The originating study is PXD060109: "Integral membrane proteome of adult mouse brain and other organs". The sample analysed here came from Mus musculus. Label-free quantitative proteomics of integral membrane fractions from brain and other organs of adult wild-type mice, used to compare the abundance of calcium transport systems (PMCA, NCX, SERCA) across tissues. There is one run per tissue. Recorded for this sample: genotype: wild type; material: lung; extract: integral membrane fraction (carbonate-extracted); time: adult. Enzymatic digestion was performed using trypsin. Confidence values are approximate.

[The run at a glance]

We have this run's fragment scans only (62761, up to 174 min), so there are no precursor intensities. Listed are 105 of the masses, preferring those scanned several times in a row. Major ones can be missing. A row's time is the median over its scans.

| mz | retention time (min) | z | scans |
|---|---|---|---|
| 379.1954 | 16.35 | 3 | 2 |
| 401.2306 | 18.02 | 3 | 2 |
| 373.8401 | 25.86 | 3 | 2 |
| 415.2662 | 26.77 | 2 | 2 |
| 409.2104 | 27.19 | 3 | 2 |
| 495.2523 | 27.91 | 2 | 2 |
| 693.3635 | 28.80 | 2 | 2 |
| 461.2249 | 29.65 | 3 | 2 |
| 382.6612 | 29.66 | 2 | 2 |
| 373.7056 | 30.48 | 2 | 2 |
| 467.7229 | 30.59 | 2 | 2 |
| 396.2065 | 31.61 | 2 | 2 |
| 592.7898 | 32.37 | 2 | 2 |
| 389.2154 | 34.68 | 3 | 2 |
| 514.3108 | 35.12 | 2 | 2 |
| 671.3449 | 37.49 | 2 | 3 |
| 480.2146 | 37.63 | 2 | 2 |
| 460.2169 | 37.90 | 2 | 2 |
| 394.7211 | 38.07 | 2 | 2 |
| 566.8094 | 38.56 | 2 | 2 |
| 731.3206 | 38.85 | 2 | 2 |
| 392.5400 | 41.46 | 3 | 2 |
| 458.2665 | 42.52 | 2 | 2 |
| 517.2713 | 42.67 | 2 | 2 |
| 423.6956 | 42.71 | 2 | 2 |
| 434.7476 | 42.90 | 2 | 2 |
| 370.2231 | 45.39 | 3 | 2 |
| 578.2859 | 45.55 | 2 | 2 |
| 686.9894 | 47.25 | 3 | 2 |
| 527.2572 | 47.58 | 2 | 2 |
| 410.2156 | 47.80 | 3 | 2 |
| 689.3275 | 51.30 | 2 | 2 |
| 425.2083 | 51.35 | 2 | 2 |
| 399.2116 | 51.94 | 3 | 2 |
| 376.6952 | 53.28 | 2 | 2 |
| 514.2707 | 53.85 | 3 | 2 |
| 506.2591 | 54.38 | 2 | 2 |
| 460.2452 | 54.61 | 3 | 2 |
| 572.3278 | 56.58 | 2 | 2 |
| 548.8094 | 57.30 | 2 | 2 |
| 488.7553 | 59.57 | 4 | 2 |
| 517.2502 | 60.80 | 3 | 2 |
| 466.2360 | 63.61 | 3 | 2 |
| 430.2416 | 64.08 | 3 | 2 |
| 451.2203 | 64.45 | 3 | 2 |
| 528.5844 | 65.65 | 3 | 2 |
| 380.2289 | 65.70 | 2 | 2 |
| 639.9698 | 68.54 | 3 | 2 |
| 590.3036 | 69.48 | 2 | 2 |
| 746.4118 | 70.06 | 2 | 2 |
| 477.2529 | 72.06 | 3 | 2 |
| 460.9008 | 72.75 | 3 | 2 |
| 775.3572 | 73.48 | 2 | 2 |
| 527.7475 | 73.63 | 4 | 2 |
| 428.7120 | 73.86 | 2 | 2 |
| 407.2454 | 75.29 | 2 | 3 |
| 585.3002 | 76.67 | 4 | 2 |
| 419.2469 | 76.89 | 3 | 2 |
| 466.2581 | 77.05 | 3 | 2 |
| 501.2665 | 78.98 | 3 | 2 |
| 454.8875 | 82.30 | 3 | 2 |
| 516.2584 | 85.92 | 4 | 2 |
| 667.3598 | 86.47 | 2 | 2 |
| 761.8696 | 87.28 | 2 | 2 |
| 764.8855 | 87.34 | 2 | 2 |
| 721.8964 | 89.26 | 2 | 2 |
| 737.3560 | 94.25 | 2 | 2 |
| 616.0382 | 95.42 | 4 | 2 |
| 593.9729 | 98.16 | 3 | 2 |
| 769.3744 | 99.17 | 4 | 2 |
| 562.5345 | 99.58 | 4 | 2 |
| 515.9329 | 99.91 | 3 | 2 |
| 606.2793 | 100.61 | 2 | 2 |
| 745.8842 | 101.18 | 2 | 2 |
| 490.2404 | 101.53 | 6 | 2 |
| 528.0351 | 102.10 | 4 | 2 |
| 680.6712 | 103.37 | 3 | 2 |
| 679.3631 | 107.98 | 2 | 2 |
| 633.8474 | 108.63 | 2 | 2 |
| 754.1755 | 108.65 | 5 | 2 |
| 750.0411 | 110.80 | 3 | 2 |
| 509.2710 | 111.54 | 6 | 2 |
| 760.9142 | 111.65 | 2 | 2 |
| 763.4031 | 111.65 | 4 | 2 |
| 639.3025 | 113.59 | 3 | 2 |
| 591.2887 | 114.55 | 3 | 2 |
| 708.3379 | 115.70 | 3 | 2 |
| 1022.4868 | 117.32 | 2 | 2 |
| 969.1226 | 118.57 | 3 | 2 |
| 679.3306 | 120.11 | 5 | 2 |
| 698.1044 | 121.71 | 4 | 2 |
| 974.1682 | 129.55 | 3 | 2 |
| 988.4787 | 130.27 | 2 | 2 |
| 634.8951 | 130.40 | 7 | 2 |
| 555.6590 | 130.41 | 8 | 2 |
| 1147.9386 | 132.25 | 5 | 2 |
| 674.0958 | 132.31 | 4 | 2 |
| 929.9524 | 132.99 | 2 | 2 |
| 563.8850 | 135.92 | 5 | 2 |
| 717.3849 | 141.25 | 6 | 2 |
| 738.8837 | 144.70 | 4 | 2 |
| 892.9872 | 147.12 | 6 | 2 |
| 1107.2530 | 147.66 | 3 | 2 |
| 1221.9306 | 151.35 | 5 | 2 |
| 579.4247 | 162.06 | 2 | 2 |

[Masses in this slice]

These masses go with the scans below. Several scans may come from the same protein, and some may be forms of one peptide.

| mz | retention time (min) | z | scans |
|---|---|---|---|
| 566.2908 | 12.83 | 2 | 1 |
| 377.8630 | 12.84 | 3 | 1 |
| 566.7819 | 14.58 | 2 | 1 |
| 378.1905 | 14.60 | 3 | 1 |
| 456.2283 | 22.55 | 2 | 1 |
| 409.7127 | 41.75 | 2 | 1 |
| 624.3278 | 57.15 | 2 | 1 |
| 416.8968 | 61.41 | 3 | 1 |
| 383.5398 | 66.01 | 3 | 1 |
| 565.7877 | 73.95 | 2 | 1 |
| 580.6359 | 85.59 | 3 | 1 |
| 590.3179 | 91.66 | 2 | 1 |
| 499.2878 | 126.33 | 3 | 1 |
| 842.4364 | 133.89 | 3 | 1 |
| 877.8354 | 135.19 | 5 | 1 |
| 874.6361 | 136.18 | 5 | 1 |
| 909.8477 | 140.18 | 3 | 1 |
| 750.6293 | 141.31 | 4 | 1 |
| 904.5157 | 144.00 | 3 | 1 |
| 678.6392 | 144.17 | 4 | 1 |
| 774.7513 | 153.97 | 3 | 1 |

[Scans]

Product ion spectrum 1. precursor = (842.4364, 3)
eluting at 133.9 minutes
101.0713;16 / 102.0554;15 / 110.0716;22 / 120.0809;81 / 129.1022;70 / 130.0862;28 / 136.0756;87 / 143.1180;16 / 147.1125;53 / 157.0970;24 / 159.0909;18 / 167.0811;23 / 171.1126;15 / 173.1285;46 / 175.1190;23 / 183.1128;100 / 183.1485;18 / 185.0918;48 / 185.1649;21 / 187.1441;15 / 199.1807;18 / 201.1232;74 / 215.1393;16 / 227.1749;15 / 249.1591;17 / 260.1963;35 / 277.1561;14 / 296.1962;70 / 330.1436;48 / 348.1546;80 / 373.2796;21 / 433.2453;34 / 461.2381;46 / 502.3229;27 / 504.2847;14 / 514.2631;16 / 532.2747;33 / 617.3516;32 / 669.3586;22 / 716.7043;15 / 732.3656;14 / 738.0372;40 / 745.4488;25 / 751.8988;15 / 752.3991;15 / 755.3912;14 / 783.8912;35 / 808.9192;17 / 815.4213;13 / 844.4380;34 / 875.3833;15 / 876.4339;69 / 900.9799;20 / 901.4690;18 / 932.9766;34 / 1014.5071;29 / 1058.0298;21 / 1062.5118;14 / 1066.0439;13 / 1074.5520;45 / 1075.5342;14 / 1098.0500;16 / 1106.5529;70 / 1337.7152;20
Proposed sequence: VTLPSYLANGGDGFQM[+15.9949]IKDELLK
Reliability: confident, 99%
Source protein: 5'-nucleotidase (Nt5e, Q61503)
Fragment annotation:
immonium Q	101.07
immonium E	102.06
immonium F	120.08
y1-H2O	129.10
y1-NH3	130.09
immonium Y	136.08
y1	147.11
int. PS-CO	157.10
int. PS-H2O	167.08
a2	173.13
b2-H2O	183.11
int. PS	185.09
y3^2	187.14
int. LL-CO	199.18
b2	201.12
int. TL	215.14
int. LL	227.17
int. YL-CO	249.16
y2	260.20
int. YL	277.16
b3-H2O	296.20
int. PSY-H2O	330.14
int. PSY	348.15
y3	373.28
int. LPSY	461.24
y4	502.32
int. PSYLA	532.27
y5	617.35
y11^2	669.36
y20^3	738.04
y6	745.45
y14-CH4SO^2	751.90
y14-CH4SO^2 M+1	752.40
y13^2	755.39
y14^2	783.89
y16-CH4SO^2	844.44
y16^2	876.43
y17-CH4SO^2	900.98
y17^2	932.98
y18^2	1014.51
y19^2	1058.03
y20-CH4SO^2	1074.55
y20-NH3^2	1098.05
y20^2	1106.55
y11	1337.72

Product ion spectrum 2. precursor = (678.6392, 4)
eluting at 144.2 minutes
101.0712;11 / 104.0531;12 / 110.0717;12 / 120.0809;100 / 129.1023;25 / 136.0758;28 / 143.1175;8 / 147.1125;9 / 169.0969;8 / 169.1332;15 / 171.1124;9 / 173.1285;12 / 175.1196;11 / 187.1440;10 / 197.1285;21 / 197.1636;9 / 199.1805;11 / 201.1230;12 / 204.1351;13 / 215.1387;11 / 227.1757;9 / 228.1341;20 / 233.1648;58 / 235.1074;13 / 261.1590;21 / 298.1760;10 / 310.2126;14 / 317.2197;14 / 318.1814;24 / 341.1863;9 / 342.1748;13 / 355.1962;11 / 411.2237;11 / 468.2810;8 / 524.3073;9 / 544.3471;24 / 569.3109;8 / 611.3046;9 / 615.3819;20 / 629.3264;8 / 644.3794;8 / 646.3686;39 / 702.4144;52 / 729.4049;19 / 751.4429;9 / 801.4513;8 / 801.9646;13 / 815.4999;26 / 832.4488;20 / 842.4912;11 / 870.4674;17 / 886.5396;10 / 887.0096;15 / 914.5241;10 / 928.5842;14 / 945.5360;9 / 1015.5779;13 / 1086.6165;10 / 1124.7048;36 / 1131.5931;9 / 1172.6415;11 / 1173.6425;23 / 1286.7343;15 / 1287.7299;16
Proposed sequence: INNLSSIQIATMSTLPVLISAGAVLGK
Reliability: confident, 99%
Source protein: Blood group Rh(D) polypeptide (Rhd, Q8CF94)
Fragment annotation:
immonium Q	101.07
immonium M	104.05
y1-H2O	129.10
y1	147.11
y2	204.14
b2	228.13
int. LPV	310.21
y3	317.22
b3	342.17
y6	544.35
y7	615.38
b6	629.33
y8	702.41
y9	815.50
b8	870.47
y10	928.58
y12	1124.70

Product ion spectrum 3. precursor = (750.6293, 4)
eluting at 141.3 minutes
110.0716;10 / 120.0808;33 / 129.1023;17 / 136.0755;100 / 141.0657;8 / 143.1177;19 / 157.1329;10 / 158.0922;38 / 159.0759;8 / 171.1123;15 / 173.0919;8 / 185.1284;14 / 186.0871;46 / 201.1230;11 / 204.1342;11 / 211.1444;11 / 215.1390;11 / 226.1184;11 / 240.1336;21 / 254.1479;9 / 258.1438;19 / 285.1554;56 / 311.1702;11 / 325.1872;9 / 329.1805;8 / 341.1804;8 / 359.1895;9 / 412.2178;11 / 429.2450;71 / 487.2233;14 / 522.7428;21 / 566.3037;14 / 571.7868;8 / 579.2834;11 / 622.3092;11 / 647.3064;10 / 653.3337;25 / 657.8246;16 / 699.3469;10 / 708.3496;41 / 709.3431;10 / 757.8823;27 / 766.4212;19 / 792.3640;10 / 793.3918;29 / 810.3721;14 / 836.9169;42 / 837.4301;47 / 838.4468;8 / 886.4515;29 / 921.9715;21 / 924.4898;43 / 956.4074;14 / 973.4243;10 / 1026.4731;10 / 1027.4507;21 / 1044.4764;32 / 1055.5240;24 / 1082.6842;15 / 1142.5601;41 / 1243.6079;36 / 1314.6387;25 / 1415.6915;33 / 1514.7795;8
Proposed sequence: NAVFNTYYALAVSAVTATSMSALSHPQGK
Reliability: confident, 99%
Source protein: Blood group Rh(D) polypeptide (Rhd, Q8CF94)
Fragment annotation:
immonium H	110.07
immonium F	120.08
y1-H2O	129.10
immonium Y	136.08
int. SA-H2O	141.07
int. AV-CO	143.12
int. AL-CO	157.13
a2	158.09
int. SA	159.08
int. AV	171.11
int. TA	173.09
int. AL	185.13
b2	186.09
int. VT	201.12
y2	204.13
int. PQ	226.12
int. AVS-H2O	240.13
int. AVS	258.14
b3	285.16
int. AVSA	329.18
int. SAVT	359.19
y4-NH3	412.22
y4	429.25
y5	566.30
y11^2	571.79
y12^2	622.31
b6	647.31
y6	653.33
y13^2	657.82
y14-H2O^2	699.35
y14^2	708.35
y15^2	757.88
y7	766.42
b7-H2O	792.36
b7	810.37
y17^2	836.92
y18^2	886.45
y19^2	921.97
y9	924.49
b8-NH3	956.41
b9-H2O	1026.47
b9-NH3	1027.45
b9	1044.48
y10	1055.52
y11	1142.56
y12	1243.61
y13	1314.64
y14	1415.69

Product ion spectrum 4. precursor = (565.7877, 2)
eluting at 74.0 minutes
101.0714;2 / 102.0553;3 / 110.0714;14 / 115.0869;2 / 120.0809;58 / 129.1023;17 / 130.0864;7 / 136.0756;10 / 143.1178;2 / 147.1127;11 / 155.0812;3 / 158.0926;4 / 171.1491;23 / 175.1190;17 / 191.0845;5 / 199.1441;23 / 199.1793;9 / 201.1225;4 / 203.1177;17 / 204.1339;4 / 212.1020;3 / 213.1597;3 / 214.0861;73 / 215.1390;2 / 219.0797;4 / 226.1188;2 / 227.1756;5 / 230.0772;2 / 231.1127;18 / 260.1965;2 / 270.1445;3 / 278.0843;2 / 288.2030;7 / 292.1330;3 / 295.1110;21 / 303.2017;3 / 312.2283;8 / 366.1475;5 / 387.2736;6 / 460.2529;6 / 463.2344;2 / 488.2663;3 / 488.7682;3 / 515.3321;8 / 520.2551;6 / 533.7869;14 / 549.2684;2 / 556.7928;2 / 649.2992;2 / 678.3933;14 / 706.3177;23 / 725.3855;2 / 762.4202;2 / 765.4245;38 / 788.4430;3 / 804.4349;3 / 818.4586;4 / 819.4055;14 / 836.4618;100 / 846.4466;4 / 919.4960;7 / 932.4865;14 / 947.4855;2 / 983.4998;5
Proposed sequence: FM[+15.9949]ASYQVLR
Reliability: confident, 99%
Source protein: Blood group Rh(D) polypeptide (Rhd, Q8CF94)
Fragment annotation:
immonium Q	101.07
immonium F	120.08
immonium Y	136.08
y1-NH3	158.09
y1	175.12
int. M[+15.9949]A-CO	191.08
int. VL	213.16
int. M[+15.9949]A	219.08
b2-CH4SO	231.11
y2	288.20
b2	295.11
b3	366.15
y3	387.27
y4	515.33
prec-CH4SO^2	533.79
y5	678.39
y6	765.42
y7-H2O	818.46
y7	836.46
y8-CH4SO	919.50
y8	983.50
Looks chimeric with: VVLLGEGC[+57.0215]VGK (2+), giving y1 147.11, b2 199.14, y2 204.13, y3 303.20, b3 312.23, y4 463.23, y5 520.26, y6 649.30, y7 706.32, y8 819.41, y9 932.49

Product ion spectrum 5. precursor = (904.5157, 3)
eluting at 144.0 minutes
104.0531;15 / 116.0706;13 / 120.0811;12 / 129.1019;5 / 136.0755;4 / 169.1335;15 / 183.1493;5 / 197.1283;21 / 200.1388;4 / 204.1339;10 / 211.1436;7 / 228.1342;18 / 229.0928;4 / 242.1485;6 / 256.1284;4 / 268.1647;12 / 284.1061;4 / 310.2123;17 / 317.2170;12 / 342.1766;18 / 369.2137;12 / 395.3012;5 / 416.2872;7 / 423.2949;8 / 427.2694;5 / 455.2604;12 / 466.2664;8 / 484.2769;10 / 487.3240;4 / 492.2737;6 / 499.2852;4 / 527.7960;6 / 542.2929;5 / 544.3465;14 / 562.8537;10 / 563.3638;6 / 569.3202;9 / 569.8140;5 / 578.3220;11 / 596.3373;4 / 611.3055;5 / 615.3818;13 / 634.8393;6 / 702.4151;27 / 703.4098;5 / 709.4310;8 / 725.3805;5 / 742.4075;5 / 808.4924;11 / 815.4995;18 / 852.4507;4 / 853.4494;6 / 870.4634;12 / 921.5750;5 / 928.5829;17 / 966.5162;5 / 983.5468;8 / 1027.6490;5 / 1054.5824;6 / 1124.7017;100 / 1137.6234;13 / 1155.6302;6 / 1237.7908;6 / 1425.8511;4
Same neutral mass as scan 2, in a different charge state and at about the same time. Shared peaks include that scan's y2, y3, y6, y7, y8, y9, y10 and y12.
Proposed sequence: INNLSSIQIATMSTLPVLISAGAVLGK
Reliability: confident, 99%
Source protein: Blood group Rh(D) polypeptide (Rhd, Q8CF94)
Fragment annotation:
immonium M	104.05
y1-H2O	129.10
int. PV-CO	169.13
int. LP-CO	183.15
int. PV	197.13
a2	200.14
y2	204.13
int. LP	211.14
b2	228.13
int. NN	229.09
int. IQ	242.15
int. LPV	310.21
y3	317.22
b3	342.18
y4	416.29
int. LPVL	423.29
b4	455.26
y5	487.32
b5	542.29
y6	544.35
y12^2	562.85
b6-H2O	611.31
y7	615.38
y8	702.42
b7-NH3	725.38
b7	742.41
y9	815.50
b8-H2O	852.45
b8-NH3	853.45
b8	870.46
y10	928.58
b9-NH3	966.52
b9	983.55
y11	1027.65
b10	1054.58
y12	1124.70
b11-H2O	1137.62
b11	1155.63
y13	1237.79
y15	1425.85

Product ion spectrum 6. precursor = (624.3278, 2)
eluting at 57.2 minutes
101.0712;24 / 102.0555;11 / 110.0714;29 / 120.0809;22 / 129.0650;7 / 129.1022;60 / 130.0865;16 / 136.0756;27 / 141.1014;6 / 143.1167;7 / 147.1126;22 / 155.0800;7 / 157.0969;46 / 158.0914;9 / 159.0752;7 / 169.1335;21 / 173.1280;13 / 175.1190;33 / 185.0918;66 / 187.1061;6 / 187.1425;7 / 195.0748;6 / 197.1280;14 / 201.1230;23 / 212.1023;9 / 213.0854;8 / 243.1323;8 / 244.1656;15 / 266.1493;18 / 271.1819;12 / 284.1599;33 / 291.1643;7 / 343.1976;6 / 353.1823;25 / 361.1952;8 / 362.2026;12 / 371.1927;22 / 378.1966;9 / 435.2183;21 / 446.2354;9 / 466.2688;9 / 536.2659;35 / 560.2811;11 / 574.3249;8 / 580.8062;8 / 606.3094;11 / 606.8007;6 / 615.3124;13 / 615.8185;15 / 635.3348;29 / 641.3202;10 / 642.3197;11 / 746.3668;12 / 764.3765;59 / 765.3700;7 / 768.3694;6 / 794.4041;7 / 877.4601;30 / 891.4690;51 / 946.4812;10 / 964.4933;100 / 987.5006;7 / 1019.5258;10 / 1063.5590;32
Proposed sequence: SPVSIEVTGSGSK
Reliability: confident, 99%
Source protein: Complement component C8 alpha chain (C8a, Q8K182)
Fragment annotation:
immonium E	102.06
y1-H2O	129.10
y1-NH3	130.09
y1	147.11
a2	157.10
int. TG	159.08
int. PV-CO	169.13
int. SI-CO	173.13
b2	185.09
int. VS	187.11
int. PV	197.13
int. SI	201.12
int. IE	243.13
b3-H2O	266.15
b3	284.16
y3	291.16
a4	343.20
b4-H2O	353.18
b4	371.19
y4	378.20
y5	435.22
b5-H2O	466.27
y6	536.27
y12^2	580.81
prec-NH3^2	615.82
y7	635.33
y8-H2O	746.37
y8	764.38
y9	877.46
y10-H2O	946.48
y10	964.49
y11	1063.56

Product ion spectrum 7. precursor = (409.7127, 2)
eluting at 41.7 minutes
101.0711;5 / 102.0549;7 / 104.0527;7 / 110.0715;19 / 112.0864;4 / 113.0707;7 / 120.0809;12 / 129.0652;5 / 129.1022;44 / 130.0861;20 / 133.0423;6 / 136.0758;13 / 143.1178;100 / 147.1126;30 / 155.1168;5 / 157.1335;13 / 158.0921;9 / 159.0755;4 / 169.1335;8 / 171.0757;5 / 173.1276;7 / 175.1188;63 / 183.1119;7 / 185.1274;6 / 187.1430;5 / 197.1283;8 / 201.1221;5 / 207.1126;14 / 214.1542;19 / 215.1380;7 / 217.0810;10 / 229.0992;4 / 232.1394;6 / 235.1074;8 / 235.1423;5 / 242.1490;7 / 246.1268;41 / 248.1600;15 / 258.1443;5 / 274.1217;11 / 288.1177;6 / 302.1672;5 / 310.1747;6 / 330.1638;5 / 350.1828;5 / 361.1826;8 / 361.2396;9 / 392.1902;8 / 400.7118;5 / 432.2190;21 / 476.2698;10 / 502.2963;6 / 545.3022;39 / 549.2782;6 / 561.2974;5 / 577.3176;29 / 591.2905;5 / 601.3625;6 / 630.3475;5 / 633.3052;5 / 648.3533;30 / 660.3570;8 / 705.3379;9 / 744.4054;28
Proposed sequence: C[+57.0215]LIAGER
Reliability: probable, 95%
Source protein: Sodium/hydrogen exchanger 1 (Slc9a1, Q61165)
Fragment annotation:
immonium E	102.05
immonium R-NH3	112.09
a1	133.04
y1-NH3	158.09
y1	175.12
int. IAG	242.15
a2	246.13
b2	274.12
y3	361.18
prec-H2O^2	400.71
y4	432.22
y5	545.30

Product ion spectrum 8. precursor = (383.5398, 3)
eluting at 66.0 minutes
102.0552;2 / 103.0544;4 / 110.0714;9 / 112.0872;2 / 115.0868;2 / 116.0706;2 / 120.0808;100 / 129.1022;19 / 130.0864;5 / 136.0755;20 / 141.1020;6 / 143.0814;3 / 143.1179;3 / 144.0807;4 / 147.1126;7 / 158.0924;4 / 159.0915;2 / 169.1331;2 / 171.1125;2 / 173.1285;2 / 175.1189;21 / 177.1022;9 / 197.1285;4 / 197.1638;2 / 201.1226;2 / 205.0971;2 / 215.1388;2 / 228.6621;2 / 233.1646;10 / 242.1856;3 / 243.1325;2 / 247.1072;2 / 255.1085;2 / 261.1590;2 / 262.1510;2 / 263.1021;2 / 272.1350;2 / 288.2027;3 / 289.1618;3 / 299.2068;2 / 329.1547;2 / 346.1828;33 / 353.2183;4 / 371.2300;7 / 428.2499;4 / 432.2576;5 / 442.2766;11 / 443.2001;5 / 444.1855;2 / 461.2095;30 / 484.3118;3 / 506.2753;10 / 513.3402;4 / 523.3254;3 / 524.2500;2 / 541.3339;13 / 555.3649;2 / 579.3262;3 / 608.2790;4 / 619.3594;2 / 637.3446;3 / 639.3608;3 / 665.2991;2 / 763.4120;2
Proposed sequence: KLEIGFN[+0.9840]GNR
Reliability: confident, 99%
Source protein: Transmembrane 9 superfamily member 3 (Tm9sf3, Q9ET30)
Fragment annotation:
immonium E	102.06
immonium R-NH3	112.09
immonium F	120.08
int. IG-CO	143.12
y1-NH3	158.09
int. IG	171.11
y1	175.12
int. GF-CO	177.10
int. GF	205.10
int. LE-CO	215.14
b2	242.19
int. LE	243.13
int. FN[+0.9840]	263.10
y2-NH3	272.14
y2	289.16
y3-NH3	329.15
y3	346.18
b3-H2O	353.22
b3	371.23
y4-H2O	443.20
y4-NH3	444.19
y4	461.21
b4	484.31
a5	513.34
b5-H2O	523.33
b5	541.33
y5	608.28
y6	665.30

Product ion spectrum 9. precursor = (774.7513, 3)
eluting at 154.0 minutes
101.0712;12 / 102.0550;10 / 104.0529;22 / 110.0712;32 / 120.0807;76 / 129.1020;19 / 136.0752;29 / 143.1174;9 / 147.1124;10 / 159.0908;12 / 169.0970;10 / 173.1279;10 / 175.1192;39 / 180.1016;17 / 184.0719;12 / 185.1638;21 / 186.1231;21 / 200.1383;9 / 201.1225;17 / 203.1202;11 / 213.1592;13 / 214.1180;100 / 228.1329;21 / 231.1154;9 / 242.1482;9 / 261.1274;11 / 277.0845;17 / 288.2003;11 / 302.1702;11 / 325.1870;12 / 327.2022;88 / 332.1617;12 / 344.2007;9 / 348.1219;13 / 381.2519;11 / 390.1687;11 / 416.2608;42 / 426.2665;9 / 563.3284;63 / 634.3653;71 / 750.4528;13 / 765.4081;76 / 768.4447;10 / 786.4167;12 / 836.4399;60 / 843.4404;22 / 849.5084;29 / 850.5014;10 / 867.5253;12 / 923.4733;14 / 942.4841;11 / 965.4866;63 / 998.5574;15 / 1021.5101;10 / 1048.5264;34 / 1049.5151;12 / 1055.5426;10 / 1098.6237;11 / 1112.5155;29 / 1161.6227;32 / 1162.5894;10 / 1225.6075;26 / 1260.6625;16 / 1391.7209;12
Proposed sequence: VNLVQLTVMVLM[+15.9949]EAMAFGAIR
Reliability: confident, 99%
Source protein: Blood group Rh(D) polypeptide (Rhd, Q8CF94)
Fragment annotation:
immonium Q	101.07
immonium E	102.06
immonium M	104.05
immonium F	120.08
int. TV-CO	173.13
y1	175.12
int. LV-CO	185.16
a2	186.12
int. NL-CO	200.14
int. TV	201.12
int. VM-CO	203.12
int. LV	213.16
b2	214.12
int. NL	228.13
int. VM	231.12
int. QL	242.15
int. LM[+15.9949]	261.13
int. M[+15.9949]E	277.08
y2	288.20
b3	327.20
int. TVM	332.16
int. MVL	344.20
int. M[+15.9949]EA	348.12
int. LM[+15.9949]E	390.17
y4	416.26
b4	426.27
y5	563.33
y6	634.37
b7-H2O	750.45
y7	765.41
y8	836.44
b8-H2O	849.51
b8-NH3	850.50
b8	867.53
y9	965.49
b9	998.56
y10-CH4SO	1048.53
y10	1112.52
prec^2	1161.62
y11	1225.61
y13-CH4SO	1391.72

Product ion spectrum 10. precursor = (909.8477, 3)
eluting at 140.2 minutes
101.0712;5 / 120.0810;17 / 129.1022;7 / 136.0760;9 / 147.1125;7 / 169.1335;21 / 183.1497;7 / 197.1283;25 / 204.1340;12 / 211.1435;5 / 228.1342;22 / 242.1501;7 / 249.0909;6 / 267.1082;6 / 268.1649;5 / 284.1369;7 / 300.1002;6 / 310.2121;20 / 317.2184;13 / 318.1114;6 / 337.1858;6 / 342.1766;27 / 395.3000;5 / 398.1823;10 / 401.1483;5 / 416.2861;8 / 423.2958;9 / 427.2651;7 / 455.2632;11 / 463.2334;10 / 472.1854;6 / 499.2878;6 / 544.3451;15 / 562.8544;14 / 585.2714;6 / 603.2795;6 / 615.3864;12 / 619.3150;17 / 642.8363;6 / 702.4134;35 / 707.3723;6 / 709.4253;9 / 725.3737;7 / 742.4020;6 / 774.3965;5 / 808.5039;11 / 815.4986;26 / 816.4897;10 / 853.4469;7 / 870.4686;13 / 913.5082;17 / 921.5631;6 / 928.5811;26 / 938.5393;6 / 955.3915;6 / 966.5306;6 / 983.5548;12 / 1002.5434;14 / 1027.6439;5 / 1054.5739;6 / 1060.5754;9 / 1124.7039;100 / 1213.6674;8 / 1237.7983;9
Compared with scan 2, this peptide measures about 15.99 Da heavier. The peaks in common include scan 2's y2, y3, y6, y7, y8, y9, y10 and y12.
Proposed sequence: INNLSSIQIATM[+15.9949]STLPVLISAGAVLGK
Reliability: confident, 99%
Source protein: Blood group Rh(D) polypeptide (Rhd, Q8CF94)
Fragment annotation:
immonium Q	101.07
y1-H2O	129.10
y1	147.11
int. PV-CO	169.13
int. LP-CO	183.15
int. PV	197.13
y2	204.13
int. LP	211.14
b2	228.13
int. IQ	242.15
int. TM[+15.9949]	249.09
int. LPV	310.21
y3	317.22
b3	342.18
y4	416.29
int. LPVL	423.30
a4	427.27
b4	455.26
y6	544.35
y12^2	562.85
y7	615.39
y8	702.41
b7	742.40
y9	815.50
b8-NH3	853.45
b8	870.47
y10	928.58
b9-NH3	966.53
b9	983.55
y11	1027.64
y12	1124.70

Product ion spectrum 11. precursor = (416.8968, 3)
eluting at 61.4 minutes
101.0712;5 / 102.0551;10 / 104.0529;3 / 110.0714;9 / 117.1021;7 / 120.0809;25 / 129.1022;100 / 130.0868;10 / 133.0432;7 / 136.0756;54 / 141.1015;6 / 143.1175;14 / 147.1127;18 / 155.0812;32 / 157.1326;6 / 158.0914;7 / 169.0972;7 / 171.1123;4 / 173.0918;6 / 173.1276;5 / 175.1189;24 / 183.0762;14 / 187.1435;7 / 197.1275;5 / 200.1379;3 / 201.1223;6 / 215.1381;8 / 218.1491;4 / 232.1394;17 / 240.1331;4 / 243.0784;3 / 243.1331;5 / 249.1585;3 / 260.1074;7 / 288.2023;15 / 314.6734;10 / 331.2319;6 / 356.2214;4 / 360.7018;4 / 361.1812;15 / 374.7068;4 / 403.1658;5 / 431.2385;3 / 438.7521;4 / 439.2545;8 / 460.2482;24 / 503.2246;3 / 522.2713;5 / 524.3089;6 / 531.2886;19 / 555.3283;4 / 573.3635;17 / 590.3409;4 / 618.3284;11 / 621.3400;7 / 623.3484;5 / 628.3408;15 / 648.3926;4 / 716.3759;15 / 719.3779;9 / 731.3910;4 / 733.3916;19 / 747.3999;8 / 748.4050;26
Proposed sequence: MKVVYPAVEGR
Reliability: confident, 98%
Source protein: 5'-nucleotidase (Nt5e, Q61503)
Fragment annotation:
immonium E	102.06
immonium M	104.05
immonium Y	136.08
y1-NH3	158.09
y1	175.12
y2	232.14
y6^2	314.67
y3	361.18
y4	460.25
y5	531.29
b5	621.34
y6	628.34

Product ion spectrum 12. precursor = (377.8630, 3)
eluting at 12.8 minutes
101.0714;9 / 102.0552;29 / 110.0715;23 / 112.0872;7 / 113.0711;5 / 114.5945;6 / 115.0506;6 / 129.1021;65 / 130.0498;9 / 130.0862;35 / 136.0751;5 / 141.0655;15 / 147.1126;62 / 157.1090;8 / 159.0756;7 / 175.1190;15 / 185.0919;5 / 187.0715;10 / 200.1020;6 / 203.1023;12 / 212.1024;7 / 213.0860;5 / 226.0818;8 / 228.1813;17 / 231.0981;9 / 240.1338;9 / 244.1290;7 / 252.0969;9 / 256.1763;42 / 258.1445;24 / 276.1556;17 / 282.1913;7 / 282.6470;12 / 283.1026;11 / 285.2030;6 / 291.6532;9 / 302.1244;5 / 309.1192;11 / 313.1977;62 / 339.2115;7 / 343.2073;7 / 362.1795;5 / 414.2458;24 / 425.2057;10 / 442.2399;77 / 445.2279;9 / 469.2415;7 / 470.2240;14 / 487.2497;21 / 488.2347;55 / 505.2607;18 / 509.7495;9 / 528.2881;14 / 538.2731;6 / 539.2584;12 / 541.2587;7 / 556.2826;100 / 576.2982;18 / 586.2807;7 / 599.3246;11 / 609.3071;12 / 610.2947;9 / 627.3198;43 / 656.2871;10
Proposed sequence: RVGENAQTEK
Reliability: confident, 99%
Source protein: Blood group Rh(D) polypeptide (Rhd, Q8CF94)
Fragment annotation:
immonium Q	101.07
immonium E	102.06
immonium R-NH3	112.09
y1-H2O	129.10
y1-NH3	130.09
y1	147.11
int. GE-CO	159.08
int. GE	187.07
int. AQ	200.10
int. TE-CO	203.10
int. TE-H2O	213.09
a2	228.18
int. TE	231.10
y4-H2O^2	244.13
b2	256.18
y2-H2O	258.14
y2	276.16
a3	285.20
b3	313.20
a4	414.25
b4	442.24
y4-H2O	487.25
y9^2	488.23
y4	505.26
a5	528.29
b5-H2O	538.27
b5-NH3	539.26
b5	556.28
y5	576.30
a6	599.32
b6-H2O	609.31
b6-NH3	610.29
b6	627.32

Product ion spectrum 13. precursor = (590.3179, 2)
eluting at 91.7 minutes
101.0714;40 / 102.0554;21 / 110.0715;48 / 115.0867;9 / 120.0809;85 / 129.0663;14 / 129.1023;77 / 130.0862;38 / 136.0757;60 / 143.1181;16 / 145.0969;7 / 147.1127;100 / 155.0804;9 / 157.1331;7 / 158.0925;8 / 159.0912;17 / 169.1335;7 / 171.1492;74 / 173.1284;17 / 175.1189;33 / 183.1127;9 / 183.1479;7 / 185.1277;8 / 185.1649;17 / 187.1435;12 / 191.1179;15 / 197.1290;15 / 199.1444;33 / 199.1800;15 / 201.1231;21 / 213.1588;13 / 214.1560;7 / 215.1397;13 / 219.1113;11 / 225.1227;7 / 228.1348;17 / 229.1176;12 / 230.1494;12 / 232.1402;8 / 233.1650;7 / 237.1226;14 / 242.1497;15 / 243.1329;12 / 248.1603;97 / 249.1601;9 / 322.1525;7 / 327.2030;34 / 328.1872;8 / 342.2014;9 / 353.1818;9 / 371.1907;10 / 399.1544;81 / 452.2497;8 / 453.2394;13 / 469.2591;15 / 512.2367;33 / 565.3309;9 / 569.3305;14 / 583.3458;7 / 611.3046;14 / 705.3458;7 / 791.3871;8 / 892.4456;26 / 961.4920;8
Proposed sequence: VVQLEVLC[+47.9847]TK
Reliability: probable, 90%
Source protein: 5'-nucleotidase (Nt5e, Q61503)
Fragment annotation:
immonium Q	101.07
immonium E	102.06
y1-H2O	129.10
y1-NH3	130.09
y1	147.11
a2	171.15
b2	199.14
y2-H2O	230.15
y2	248.16
b3	327.20
int. LEV	342.20
int. QLE-H2O	353.18
int. QLE	371.19
y3	399.15
y4	512.24
b5	569.33
y5	611.30

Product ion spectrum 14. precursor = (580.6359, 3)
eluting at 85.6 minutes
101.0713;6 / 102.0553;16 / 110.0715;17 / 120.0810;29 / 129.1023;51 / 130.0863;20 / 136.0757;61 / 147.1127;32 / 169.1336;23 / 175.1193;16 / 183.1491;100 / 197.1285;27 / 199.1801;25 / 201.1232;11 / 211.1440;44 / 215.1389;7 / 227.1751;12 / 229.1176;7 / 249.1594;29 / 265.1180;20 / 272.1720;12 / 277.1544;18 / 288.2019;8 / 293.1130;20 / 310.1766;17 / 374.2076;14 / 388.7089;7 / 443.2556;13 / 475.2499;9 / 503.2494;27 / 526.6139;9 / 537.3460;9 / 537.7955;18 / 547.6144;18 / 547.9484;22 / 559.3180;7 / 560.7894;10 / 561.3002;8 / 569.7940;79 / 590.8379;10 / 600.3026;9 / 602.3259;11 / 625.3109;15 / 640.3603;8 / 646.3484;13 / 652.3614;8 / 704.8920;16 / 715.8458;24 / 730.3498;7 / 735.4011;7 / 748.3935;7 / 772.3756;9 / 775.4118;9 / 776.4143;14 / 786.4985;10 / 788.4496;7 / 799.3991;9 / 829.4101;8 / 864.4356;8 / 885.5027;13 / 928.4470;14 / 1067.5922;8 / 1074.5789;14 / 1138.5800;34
Proposed sequence: VPIYEPLEM[+15.9949]DKVYK
Reliability: confident, 99%
Source protein: 5'-nucleotidase (Nt5e, Q61503)
Fragment annotation:
immonium E	102.06
y1-H2O	129.10
y1-NH3	130.09
immonium Y	136.08
y1	147.11
a2	169.13
b2	197.13
y2	310.18
int. PIY	374.21
int. PIYE	503.25
y4	537.35
y9-CH4SO^2	537.80
y13^3	547.61
y13^3 M+1	547.95
y9-H2O^2	560.79
y9^2	569.79
int. PIYEP	600.30
b5	602.33
y10-H2O^2	625.31
y5	652.36
y11^2	715.85
y6-CH4SO	735.40
y6	799.40
y7	928.45
y9-CH4SO	1074.58
y9	1138.58

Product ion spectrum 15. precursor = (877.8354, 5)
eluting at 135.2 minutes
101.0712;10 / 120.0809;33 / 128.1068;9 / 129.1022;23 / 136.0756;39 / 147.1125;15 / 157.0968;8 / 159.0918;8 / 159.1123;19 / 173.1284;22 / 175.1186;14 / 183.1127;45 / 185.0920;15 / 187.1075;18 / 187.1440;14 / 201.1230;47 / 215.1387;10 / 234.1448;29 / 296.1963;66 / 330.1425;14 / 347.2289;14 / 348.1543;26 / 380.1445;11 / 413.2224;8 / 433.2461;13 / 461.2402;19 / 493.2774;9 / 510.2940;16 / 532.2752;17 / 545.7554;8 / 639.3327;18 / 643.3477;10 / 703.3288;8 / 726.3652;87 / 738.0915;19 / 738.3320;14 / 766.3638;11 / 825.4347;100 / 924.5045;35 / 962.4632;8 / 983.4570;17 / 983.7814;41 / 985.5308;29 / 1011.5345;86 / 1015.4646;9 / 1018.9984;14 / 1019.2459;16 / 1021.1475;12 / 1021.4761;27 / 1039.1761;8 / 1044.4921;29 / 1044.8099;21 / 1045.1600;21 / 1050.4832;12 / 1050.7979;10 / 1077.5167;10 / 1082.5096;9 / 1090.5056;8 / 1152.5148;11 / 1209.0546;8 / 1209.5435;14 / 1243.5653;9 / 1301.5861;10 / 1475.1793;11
Proposed sequence: VTLPSYLANGGDGFQM[+15.9949]IKDELLKHDSGDQDISVVSEYISK
Reliability: probable, 90%
Source protein: 5'-nucleotidase (Nt5e, Q61503)
Fragment annotation:
immonium Q	101.07
immonium F	120.08
y1-H2O	129.10
immonium Y	136.08
y1	147.11
int. PS-CO	157.10
int. SV-CO	159.11
a2	173.13
b2-H2O	183.11
int. PS	185.09
int. SV	187.11
int. TL-CO	187.14
b2	201.12
int. TL	215.14
y2	234.14
b3-H2O	296.20
int. PSY-H2O	330.14
y3	347.23
int. PSY	348.15
int. SEY	380.14
y7^2	413.22
int. LPSY	461.24
y4	510.29
int. PSYLA	532.28
y5	639.33
b6-H2O	643.35
y6	726.37
y7	825.43
y8	924.50
y9	1011.53

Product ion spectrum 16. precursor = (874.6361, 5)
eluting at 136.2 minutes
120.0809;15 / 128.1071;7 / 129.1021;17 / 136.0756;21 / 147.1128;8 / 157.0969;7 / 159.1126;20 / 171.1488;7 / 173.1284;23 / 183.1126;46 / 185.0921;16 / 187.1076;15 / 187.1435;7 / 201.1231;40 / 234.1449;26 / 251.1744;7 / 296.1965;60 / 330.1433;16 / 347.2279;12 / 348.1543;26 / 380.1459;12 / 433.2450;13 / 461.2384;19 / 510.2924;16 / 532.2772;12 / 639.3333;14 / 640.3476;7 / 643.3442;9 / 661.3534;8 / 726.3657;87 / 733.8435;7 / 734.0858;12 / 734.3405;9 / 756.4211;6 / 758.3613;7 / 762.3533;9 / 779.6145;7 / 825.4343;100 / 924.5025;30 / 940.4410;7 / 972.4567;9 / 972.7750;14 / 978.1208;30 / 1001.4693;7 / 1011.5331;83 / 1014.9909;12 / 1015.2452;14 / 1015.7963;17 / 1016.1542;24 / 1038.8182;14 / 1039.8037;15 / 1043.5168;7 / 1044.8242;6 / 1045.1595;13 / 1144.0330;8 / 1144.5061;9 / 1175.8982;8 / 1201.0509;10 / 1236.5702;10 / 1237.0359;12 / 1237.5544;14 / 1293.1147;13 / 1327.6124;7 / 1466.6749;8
Relative to scan 15, this peptide measures about 16.00 Da lighter. Shared peaks include that scan's y2, y3, y4, y5, y6, y7, y8 and y9.
Proposed sequence: VTLPSYLANGGDGFQMIKDELLKHDSGDQDISVVSEYISK
Reliability: probable, 90%
Source protein: 5'-nucleotidase (Nt5e, Q61503)
Fragment annotation:
immonium F	120.08
y1-H2O	129.10
immonium Y	136.08
y1	147.11
int. PS-CO	157.10
int. SV-CO	159.11
a2	173.13
b2-H2O	183.11
int. PS	185.09
int. SV	187.11
b2	201.12
y2	234.14
b3-H2O	296.20
int. PSY-H2O	330.14
y3	347.23
int. PSY	348.15
int. SEY	380.15
int. LPSY	461.24
y4	510.29
int. PSYLA	532.28
y5	639.33
b6-H2O	643.34
b6	661.35
y6	726.37
b7-H2O	756.42
y7	825.43
y8	924.50
y9	1011.53

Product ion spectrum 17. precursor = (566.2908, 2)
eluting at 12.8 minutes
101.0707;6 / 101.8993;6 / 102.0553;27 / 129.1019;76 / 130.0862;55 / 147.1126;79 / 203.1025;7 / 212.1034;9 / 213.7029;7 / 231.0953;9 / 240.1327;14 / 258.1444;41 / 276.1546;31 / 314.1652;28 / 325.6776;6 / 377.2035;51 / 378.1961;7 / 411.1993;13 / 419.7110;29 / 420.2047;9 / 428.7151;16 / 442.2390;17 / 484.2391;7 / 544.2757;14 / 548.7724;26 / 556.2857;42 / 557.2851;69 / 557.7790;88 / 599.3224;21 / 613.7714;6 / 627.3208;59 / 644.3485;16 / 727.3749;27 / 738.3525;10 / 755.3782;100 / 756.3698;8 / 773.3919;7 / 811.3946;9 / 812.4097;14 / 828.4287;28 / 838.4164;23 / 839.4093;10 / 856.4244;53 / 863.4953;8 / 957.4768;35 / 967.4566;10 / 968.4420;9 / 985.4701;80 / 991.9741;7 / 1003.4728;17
The same neutral mass as scan 12, in a different charge state and at about the same time. Shared peaks include scan 12's b4, b5, b6, y1 and y2.
Proposed sequence: RVGENAQTEK
Reliability: confident, 99%
Source protein: Blood group Rh(D) polypeptide (Rhd, Q8CF94)
Fragment annotation:
immonium Q	101.07
immonium E	102.06
y1-H2O	129.10
y1-NH3	130.09
y1	147.11
int. TE-CO	203.10
int. TE	231.10
y2-H2O	258.14
y2	276.15
b6^2	314.17
y3	377.20
b7^2	378.20
b8-H2O^2	419.71
b8-NH3^2	420.20
b8^2	428.72
b4	442.24
b9-H2O^2	484.24
b5	556.29
prec-H2O^2	557.29
prec-NH3^2	557.78
a6	599.32
b6	627.32
b7-NH3	738.35
b7	755.38
a8	828.43
b8-H2O	838.42
b8-NH3	839.41
b8	856.42
y9-H2O	957.48
b9-H2O	967.46
b9-NH3	968.44
b9	985.47

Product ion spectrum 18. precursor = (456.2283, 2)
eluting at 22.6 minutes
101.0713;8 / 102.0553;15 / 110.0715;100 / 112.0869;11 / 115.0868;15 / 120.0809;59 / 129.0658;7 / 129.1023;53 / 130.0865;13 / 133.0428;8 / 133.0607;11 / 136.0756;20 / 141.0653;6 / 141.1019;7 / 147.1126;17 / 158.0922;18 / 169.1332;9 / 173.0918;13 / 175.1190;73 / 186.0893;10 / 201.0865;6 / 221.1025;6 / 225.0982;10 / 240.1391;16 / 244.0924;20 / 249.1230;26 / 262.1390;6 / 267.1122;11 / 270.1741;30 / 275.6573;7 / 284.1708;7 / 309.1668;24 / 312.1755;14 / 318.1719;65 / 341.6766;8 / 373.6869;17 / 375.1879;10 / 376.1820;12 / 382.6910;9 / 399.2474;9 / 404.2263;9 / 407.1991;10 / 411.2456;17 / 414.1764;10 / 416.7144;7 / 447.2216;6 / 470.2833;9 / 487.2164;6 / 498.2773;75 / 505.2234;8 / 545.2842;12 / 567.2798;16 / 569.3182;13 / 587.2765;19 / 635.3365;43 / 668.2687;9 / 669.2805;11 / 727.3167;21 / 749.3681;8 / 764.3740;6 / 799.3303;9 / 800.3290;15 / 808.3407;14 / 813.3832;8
Proposed sequence: FEHSVHR
Reliability: confident, 99%
Source protein: 5'-nucleotidase (Nt5e, Q61503)
Fragment annotation:
immonium E	102.06
immonium H	110.07
immonium R-NH3	112.09
immonium F	120.08
y1-NH3	158.09
y1	175.12
int. HS	225.10
a2	249.12
y5-H2O^2	309.17
y2	312.18
y5^2	318.17
y6-H2O^2	373.69
y6^2	382.69
y3	411.25
b3	414.18
prec-H2O^2	447.22
y4	498.28
y5	635.34
y6	764.37

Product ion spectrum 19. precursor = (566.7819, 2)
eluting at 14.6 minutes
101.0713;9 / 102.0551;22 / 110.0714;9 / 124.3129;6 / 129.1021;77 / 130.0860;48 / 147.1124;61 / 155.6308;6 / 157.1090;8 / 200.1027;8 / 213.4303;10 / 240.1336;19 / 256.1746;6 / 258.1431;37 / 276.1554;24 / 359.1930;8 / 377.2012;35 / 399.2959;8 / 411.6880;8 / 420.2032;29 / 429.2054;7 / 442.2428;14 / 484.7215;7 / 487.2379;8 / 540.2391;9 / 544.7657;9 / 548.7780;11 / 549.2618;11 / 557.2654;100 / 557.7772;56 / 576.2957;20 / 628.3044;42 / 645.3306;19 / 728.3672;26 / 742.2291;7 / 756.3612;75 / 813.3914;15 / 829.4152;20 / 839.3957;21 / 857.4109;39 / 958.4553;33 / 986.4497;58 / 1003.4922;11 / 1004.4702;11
Compared with scan 12, this peptide measures about 0.98 Da heavier. Recurring here: scan 12's b2, b4, y1, y2 and y5. Shifted by that mass: that scan's b5 to 557.27, b6 to 628.30.
Proposed sequence: RVGEN[+0.9840]AQTEK
Reliability: confident, 99%
Source protein: Blood group Rh(D) polypeptide (Rhd, Q8CF94)
Fragment annotation:
immonium Q	101.07
immonium E	102.06
y1-H2O	129.10
y1-NH3	130.09
y1	147.11
int. AQ	200.10
b2	256.17
y2-H2O	258.14
y2	276.16
y3-H2O	359.19
y3	377.20
b8-H2O^2	420.20
b8^2	429.21
b4	442.24
b9-H2O^2	484.72
b5-NH3	540.24
b5	557.27
prec-H2O^2	557.78
y5	576.30
b6	628.30
a7	728.37
b7	756.36
a8	829.42
b8-H2O	839.40
b8	857.41
y9-H2O	958.46
b9	986.45

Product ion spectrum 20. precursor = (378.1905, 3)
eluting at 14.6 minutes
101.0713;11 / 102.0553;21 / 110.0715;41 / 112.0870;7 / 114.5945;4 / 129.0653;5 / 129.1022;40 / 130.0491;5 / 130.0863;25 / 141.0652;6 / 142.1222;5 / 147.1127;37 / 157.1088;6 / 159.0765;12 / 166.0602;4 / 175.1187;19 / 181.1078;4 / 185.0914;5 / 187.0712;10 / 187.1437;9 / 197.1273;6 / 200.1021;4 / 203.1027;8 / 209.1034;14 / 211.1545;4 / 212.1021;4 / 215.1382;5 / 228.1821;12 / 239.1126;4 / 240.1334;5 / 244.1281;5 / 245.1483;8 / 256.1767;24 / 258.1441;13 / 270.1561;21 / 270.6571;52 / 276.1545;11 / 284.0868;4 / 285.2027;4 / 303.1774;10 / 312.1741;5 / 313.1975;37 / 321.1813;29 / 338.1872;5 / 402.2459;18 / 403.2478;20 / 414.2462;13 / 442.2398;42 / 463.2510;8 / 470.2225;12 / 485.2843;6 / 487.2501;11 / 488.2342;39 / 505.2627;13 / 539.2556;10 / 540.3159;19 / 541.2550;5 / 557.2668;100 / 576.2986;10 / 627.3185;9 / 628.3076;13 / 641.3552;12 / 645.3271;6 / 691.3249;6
Same neutral mass as scan 19, in a different charge state and at about the same time. Shared peaks include scan 19's b2, b4, b5, b6, y1, y2 and y5.
Proposed sequence: RVGEN[+0.9840]AQTEK
Reliability: confident, 99%
Source protein: Blood group Rh(D) polypeptide (Rhd, Q8CF94)
Fragment annotation:
immonium Q	101.07
immonium E	102.06
immonium R-NH3	112.09
y1-H2O	129.10
y1-NH3	130.09
y1	147.11
int. GE-CO	159.08
int. GE	187.07
int. AQ	200.10
a2	228.18
y4-H2O^2	244.13
b2	256.18
y2-H2O	258.14
y2	276.15
a3	285.20
b3	313.20
a4	414.25
b4	442.24
y4-H2O	487.25
y4-NH3	488.23
y4	505.26
b5-H2O	539.26
b5	557.27
y5	576.30
b6	628.31
y6	691.32

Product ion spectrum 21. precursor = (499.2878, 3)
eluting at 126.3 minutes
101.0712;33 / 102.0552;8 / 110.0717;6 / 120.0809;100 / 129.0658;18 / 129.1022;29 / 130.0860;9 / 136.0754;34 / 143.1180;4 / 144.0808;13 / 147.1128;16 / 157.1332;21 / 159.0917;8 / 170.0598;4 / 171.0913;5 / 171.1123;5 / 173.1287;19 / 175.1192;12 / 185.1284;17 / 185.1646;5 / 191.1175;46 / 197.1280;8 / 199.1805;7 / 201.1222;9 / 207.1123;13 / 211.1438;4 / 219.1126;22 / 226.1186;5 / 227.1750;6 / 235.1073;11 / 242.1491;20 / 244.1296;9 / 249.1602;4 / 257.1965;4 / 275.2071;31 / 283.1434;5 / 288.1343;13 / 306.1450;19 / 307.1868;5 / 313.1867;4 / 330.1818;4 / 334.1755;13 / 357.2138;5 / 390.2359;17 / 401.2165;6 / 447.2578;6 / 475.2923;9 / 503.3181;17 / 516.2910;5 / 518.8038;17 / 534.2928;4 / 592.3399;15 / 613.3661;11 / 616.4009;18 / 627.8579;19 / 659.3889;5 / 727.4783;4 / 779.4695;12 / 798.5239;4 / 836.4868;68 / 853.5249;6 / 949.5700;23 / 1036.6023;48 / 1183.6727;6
Proposed sequence: GAIAFSLGYLLDKK
Reliability: confident, 99%
Source protein: Sodium/hydrogen exchanger 1 (Slc9a1, Q61165)
Fragment annotation:
a2	101.07
immonium F	120.08
b2	129.07
y1-H2O	129.10
y1-NH3	130.09
immonium Y	136.08
int. LG-CO	143.12
y1	147.11
int. AI-CO	157.13
int. LG	171.11
int. SL-CO	173.13
int. AI	185.13
int. AF-CO	191.12
int. LL-CO	199.18
int. SL	201.12
int. FS-CO	207.11
int. AF	219.11
int. LL	227.18
int. FS	235.11
b3	242.15
int. DK	244.13
y2-H2O	257.20
y2	275.21
int. AFS-H2O	288.13
int. AFS	306.15
b4	313.19
int. LGY	334.18
int. LDK	357.21
y3	390.24
int. LGYL	447.26
y8^2	475.29
y4	503.32
y9^2	518.80
y10^2	592.34
y5	616.40
y11^2	627.86
y6	779.47
y7	836.49
y8	949.57
y9	1036.60
y10	1183.67

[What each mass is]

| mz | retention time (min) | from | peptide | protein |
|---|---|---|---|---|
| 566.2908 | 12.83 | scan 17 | RVGENAQTEK | Rhd |
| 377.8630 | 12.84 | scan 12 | RVGENAQTEK | Rhd |
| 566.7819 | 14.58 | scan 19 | RVGEN[+0.9840]AQTEK | Rhd |
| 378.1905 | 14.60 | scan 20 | RVGEN[+0.9840]AQTEK | Rhd |
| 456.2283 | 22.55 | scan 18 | FEHSVHR | Nt5e |
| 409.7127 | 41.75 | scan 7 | C[+57.0215]LIAGER | Slc9a1 |
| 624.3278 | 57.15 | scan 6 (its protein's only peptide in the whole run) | SPVSIEVTGSGSK | C8a (rests on one peptide) |
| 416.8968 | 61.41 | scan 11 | MKVVYPAVEGR | Nt5e |
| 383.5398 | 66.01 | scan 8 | KLEIGFN[+0.9840]GNR | Tm9sf3 |
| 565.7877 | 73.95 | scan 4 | FM[+15.9949]ASYQVLR | Rhd |
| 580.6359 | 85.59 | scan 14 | VPIYEPLEM[+15.9949]DKVYK | Nt5e |
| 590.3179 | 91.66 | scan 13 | VVQLEVLC[+47.9847]TK | Nt5e |
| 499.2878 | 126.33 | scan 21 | GAIAFSLGYLLDKK | Slc9a1 |
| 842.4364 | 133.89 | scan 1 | VTLPSYLANGGDGFQM[+15.9949]IKDELLK | Nt5e |
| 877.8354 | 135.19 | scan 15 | VTLPSYLANGGDGFQM[+15.9949]IKDELLKHDSGDQDISVVSEYISK | Nt5e |
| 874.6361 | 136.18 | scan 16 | VTLPSYLANGGDGFQMIKDELLKHDSGDQDISVVSEYISK | Nt5e |
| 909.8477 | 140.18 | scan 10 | INNLSSIQIATM[+15.9949]STLPVLISAGAVLGK | Rhd |
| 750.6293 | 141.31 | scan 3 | NAVFNTYYALAVSAVTATSMSALSHPQGK | Rhd |
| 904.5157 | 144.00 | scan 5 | INNLSSIQIATMSTLPVLISAGAVLGK | Rhd |
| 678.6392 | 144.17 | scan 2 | INNLSSIQIATMSTLPVLISAGAVLGK | Rhd |
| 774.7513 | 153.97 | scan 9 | VNLVQLTVMVLM[+15.9949]EAMAFGAIR | Rhd |

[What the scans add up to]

- Scans 1, 11, 13, 14, 15, 16 and 18: 6 peptides of 5'-nucleotidase (Nt5e, Q61503). These scans cover residues 437-443, 471-480 and 483-547 of its 576 residues.
- Scans 2, 3, 4, 5, 9, 10, 12, 17, 19 and 20: 5 peptides of Blood group Rh(D) polypeptide (Rhd, Q8CF94). These scans cover residues 43-51, 106-153, 193-202 and 239-267 of its 418 residues.
- Scans 7 and 21: 2 peptides of Sodium/hydrogen exchanger 1 (Slc9a1, Q61165). These scans cover residues 463-476 and 565-571 of its 820 residues.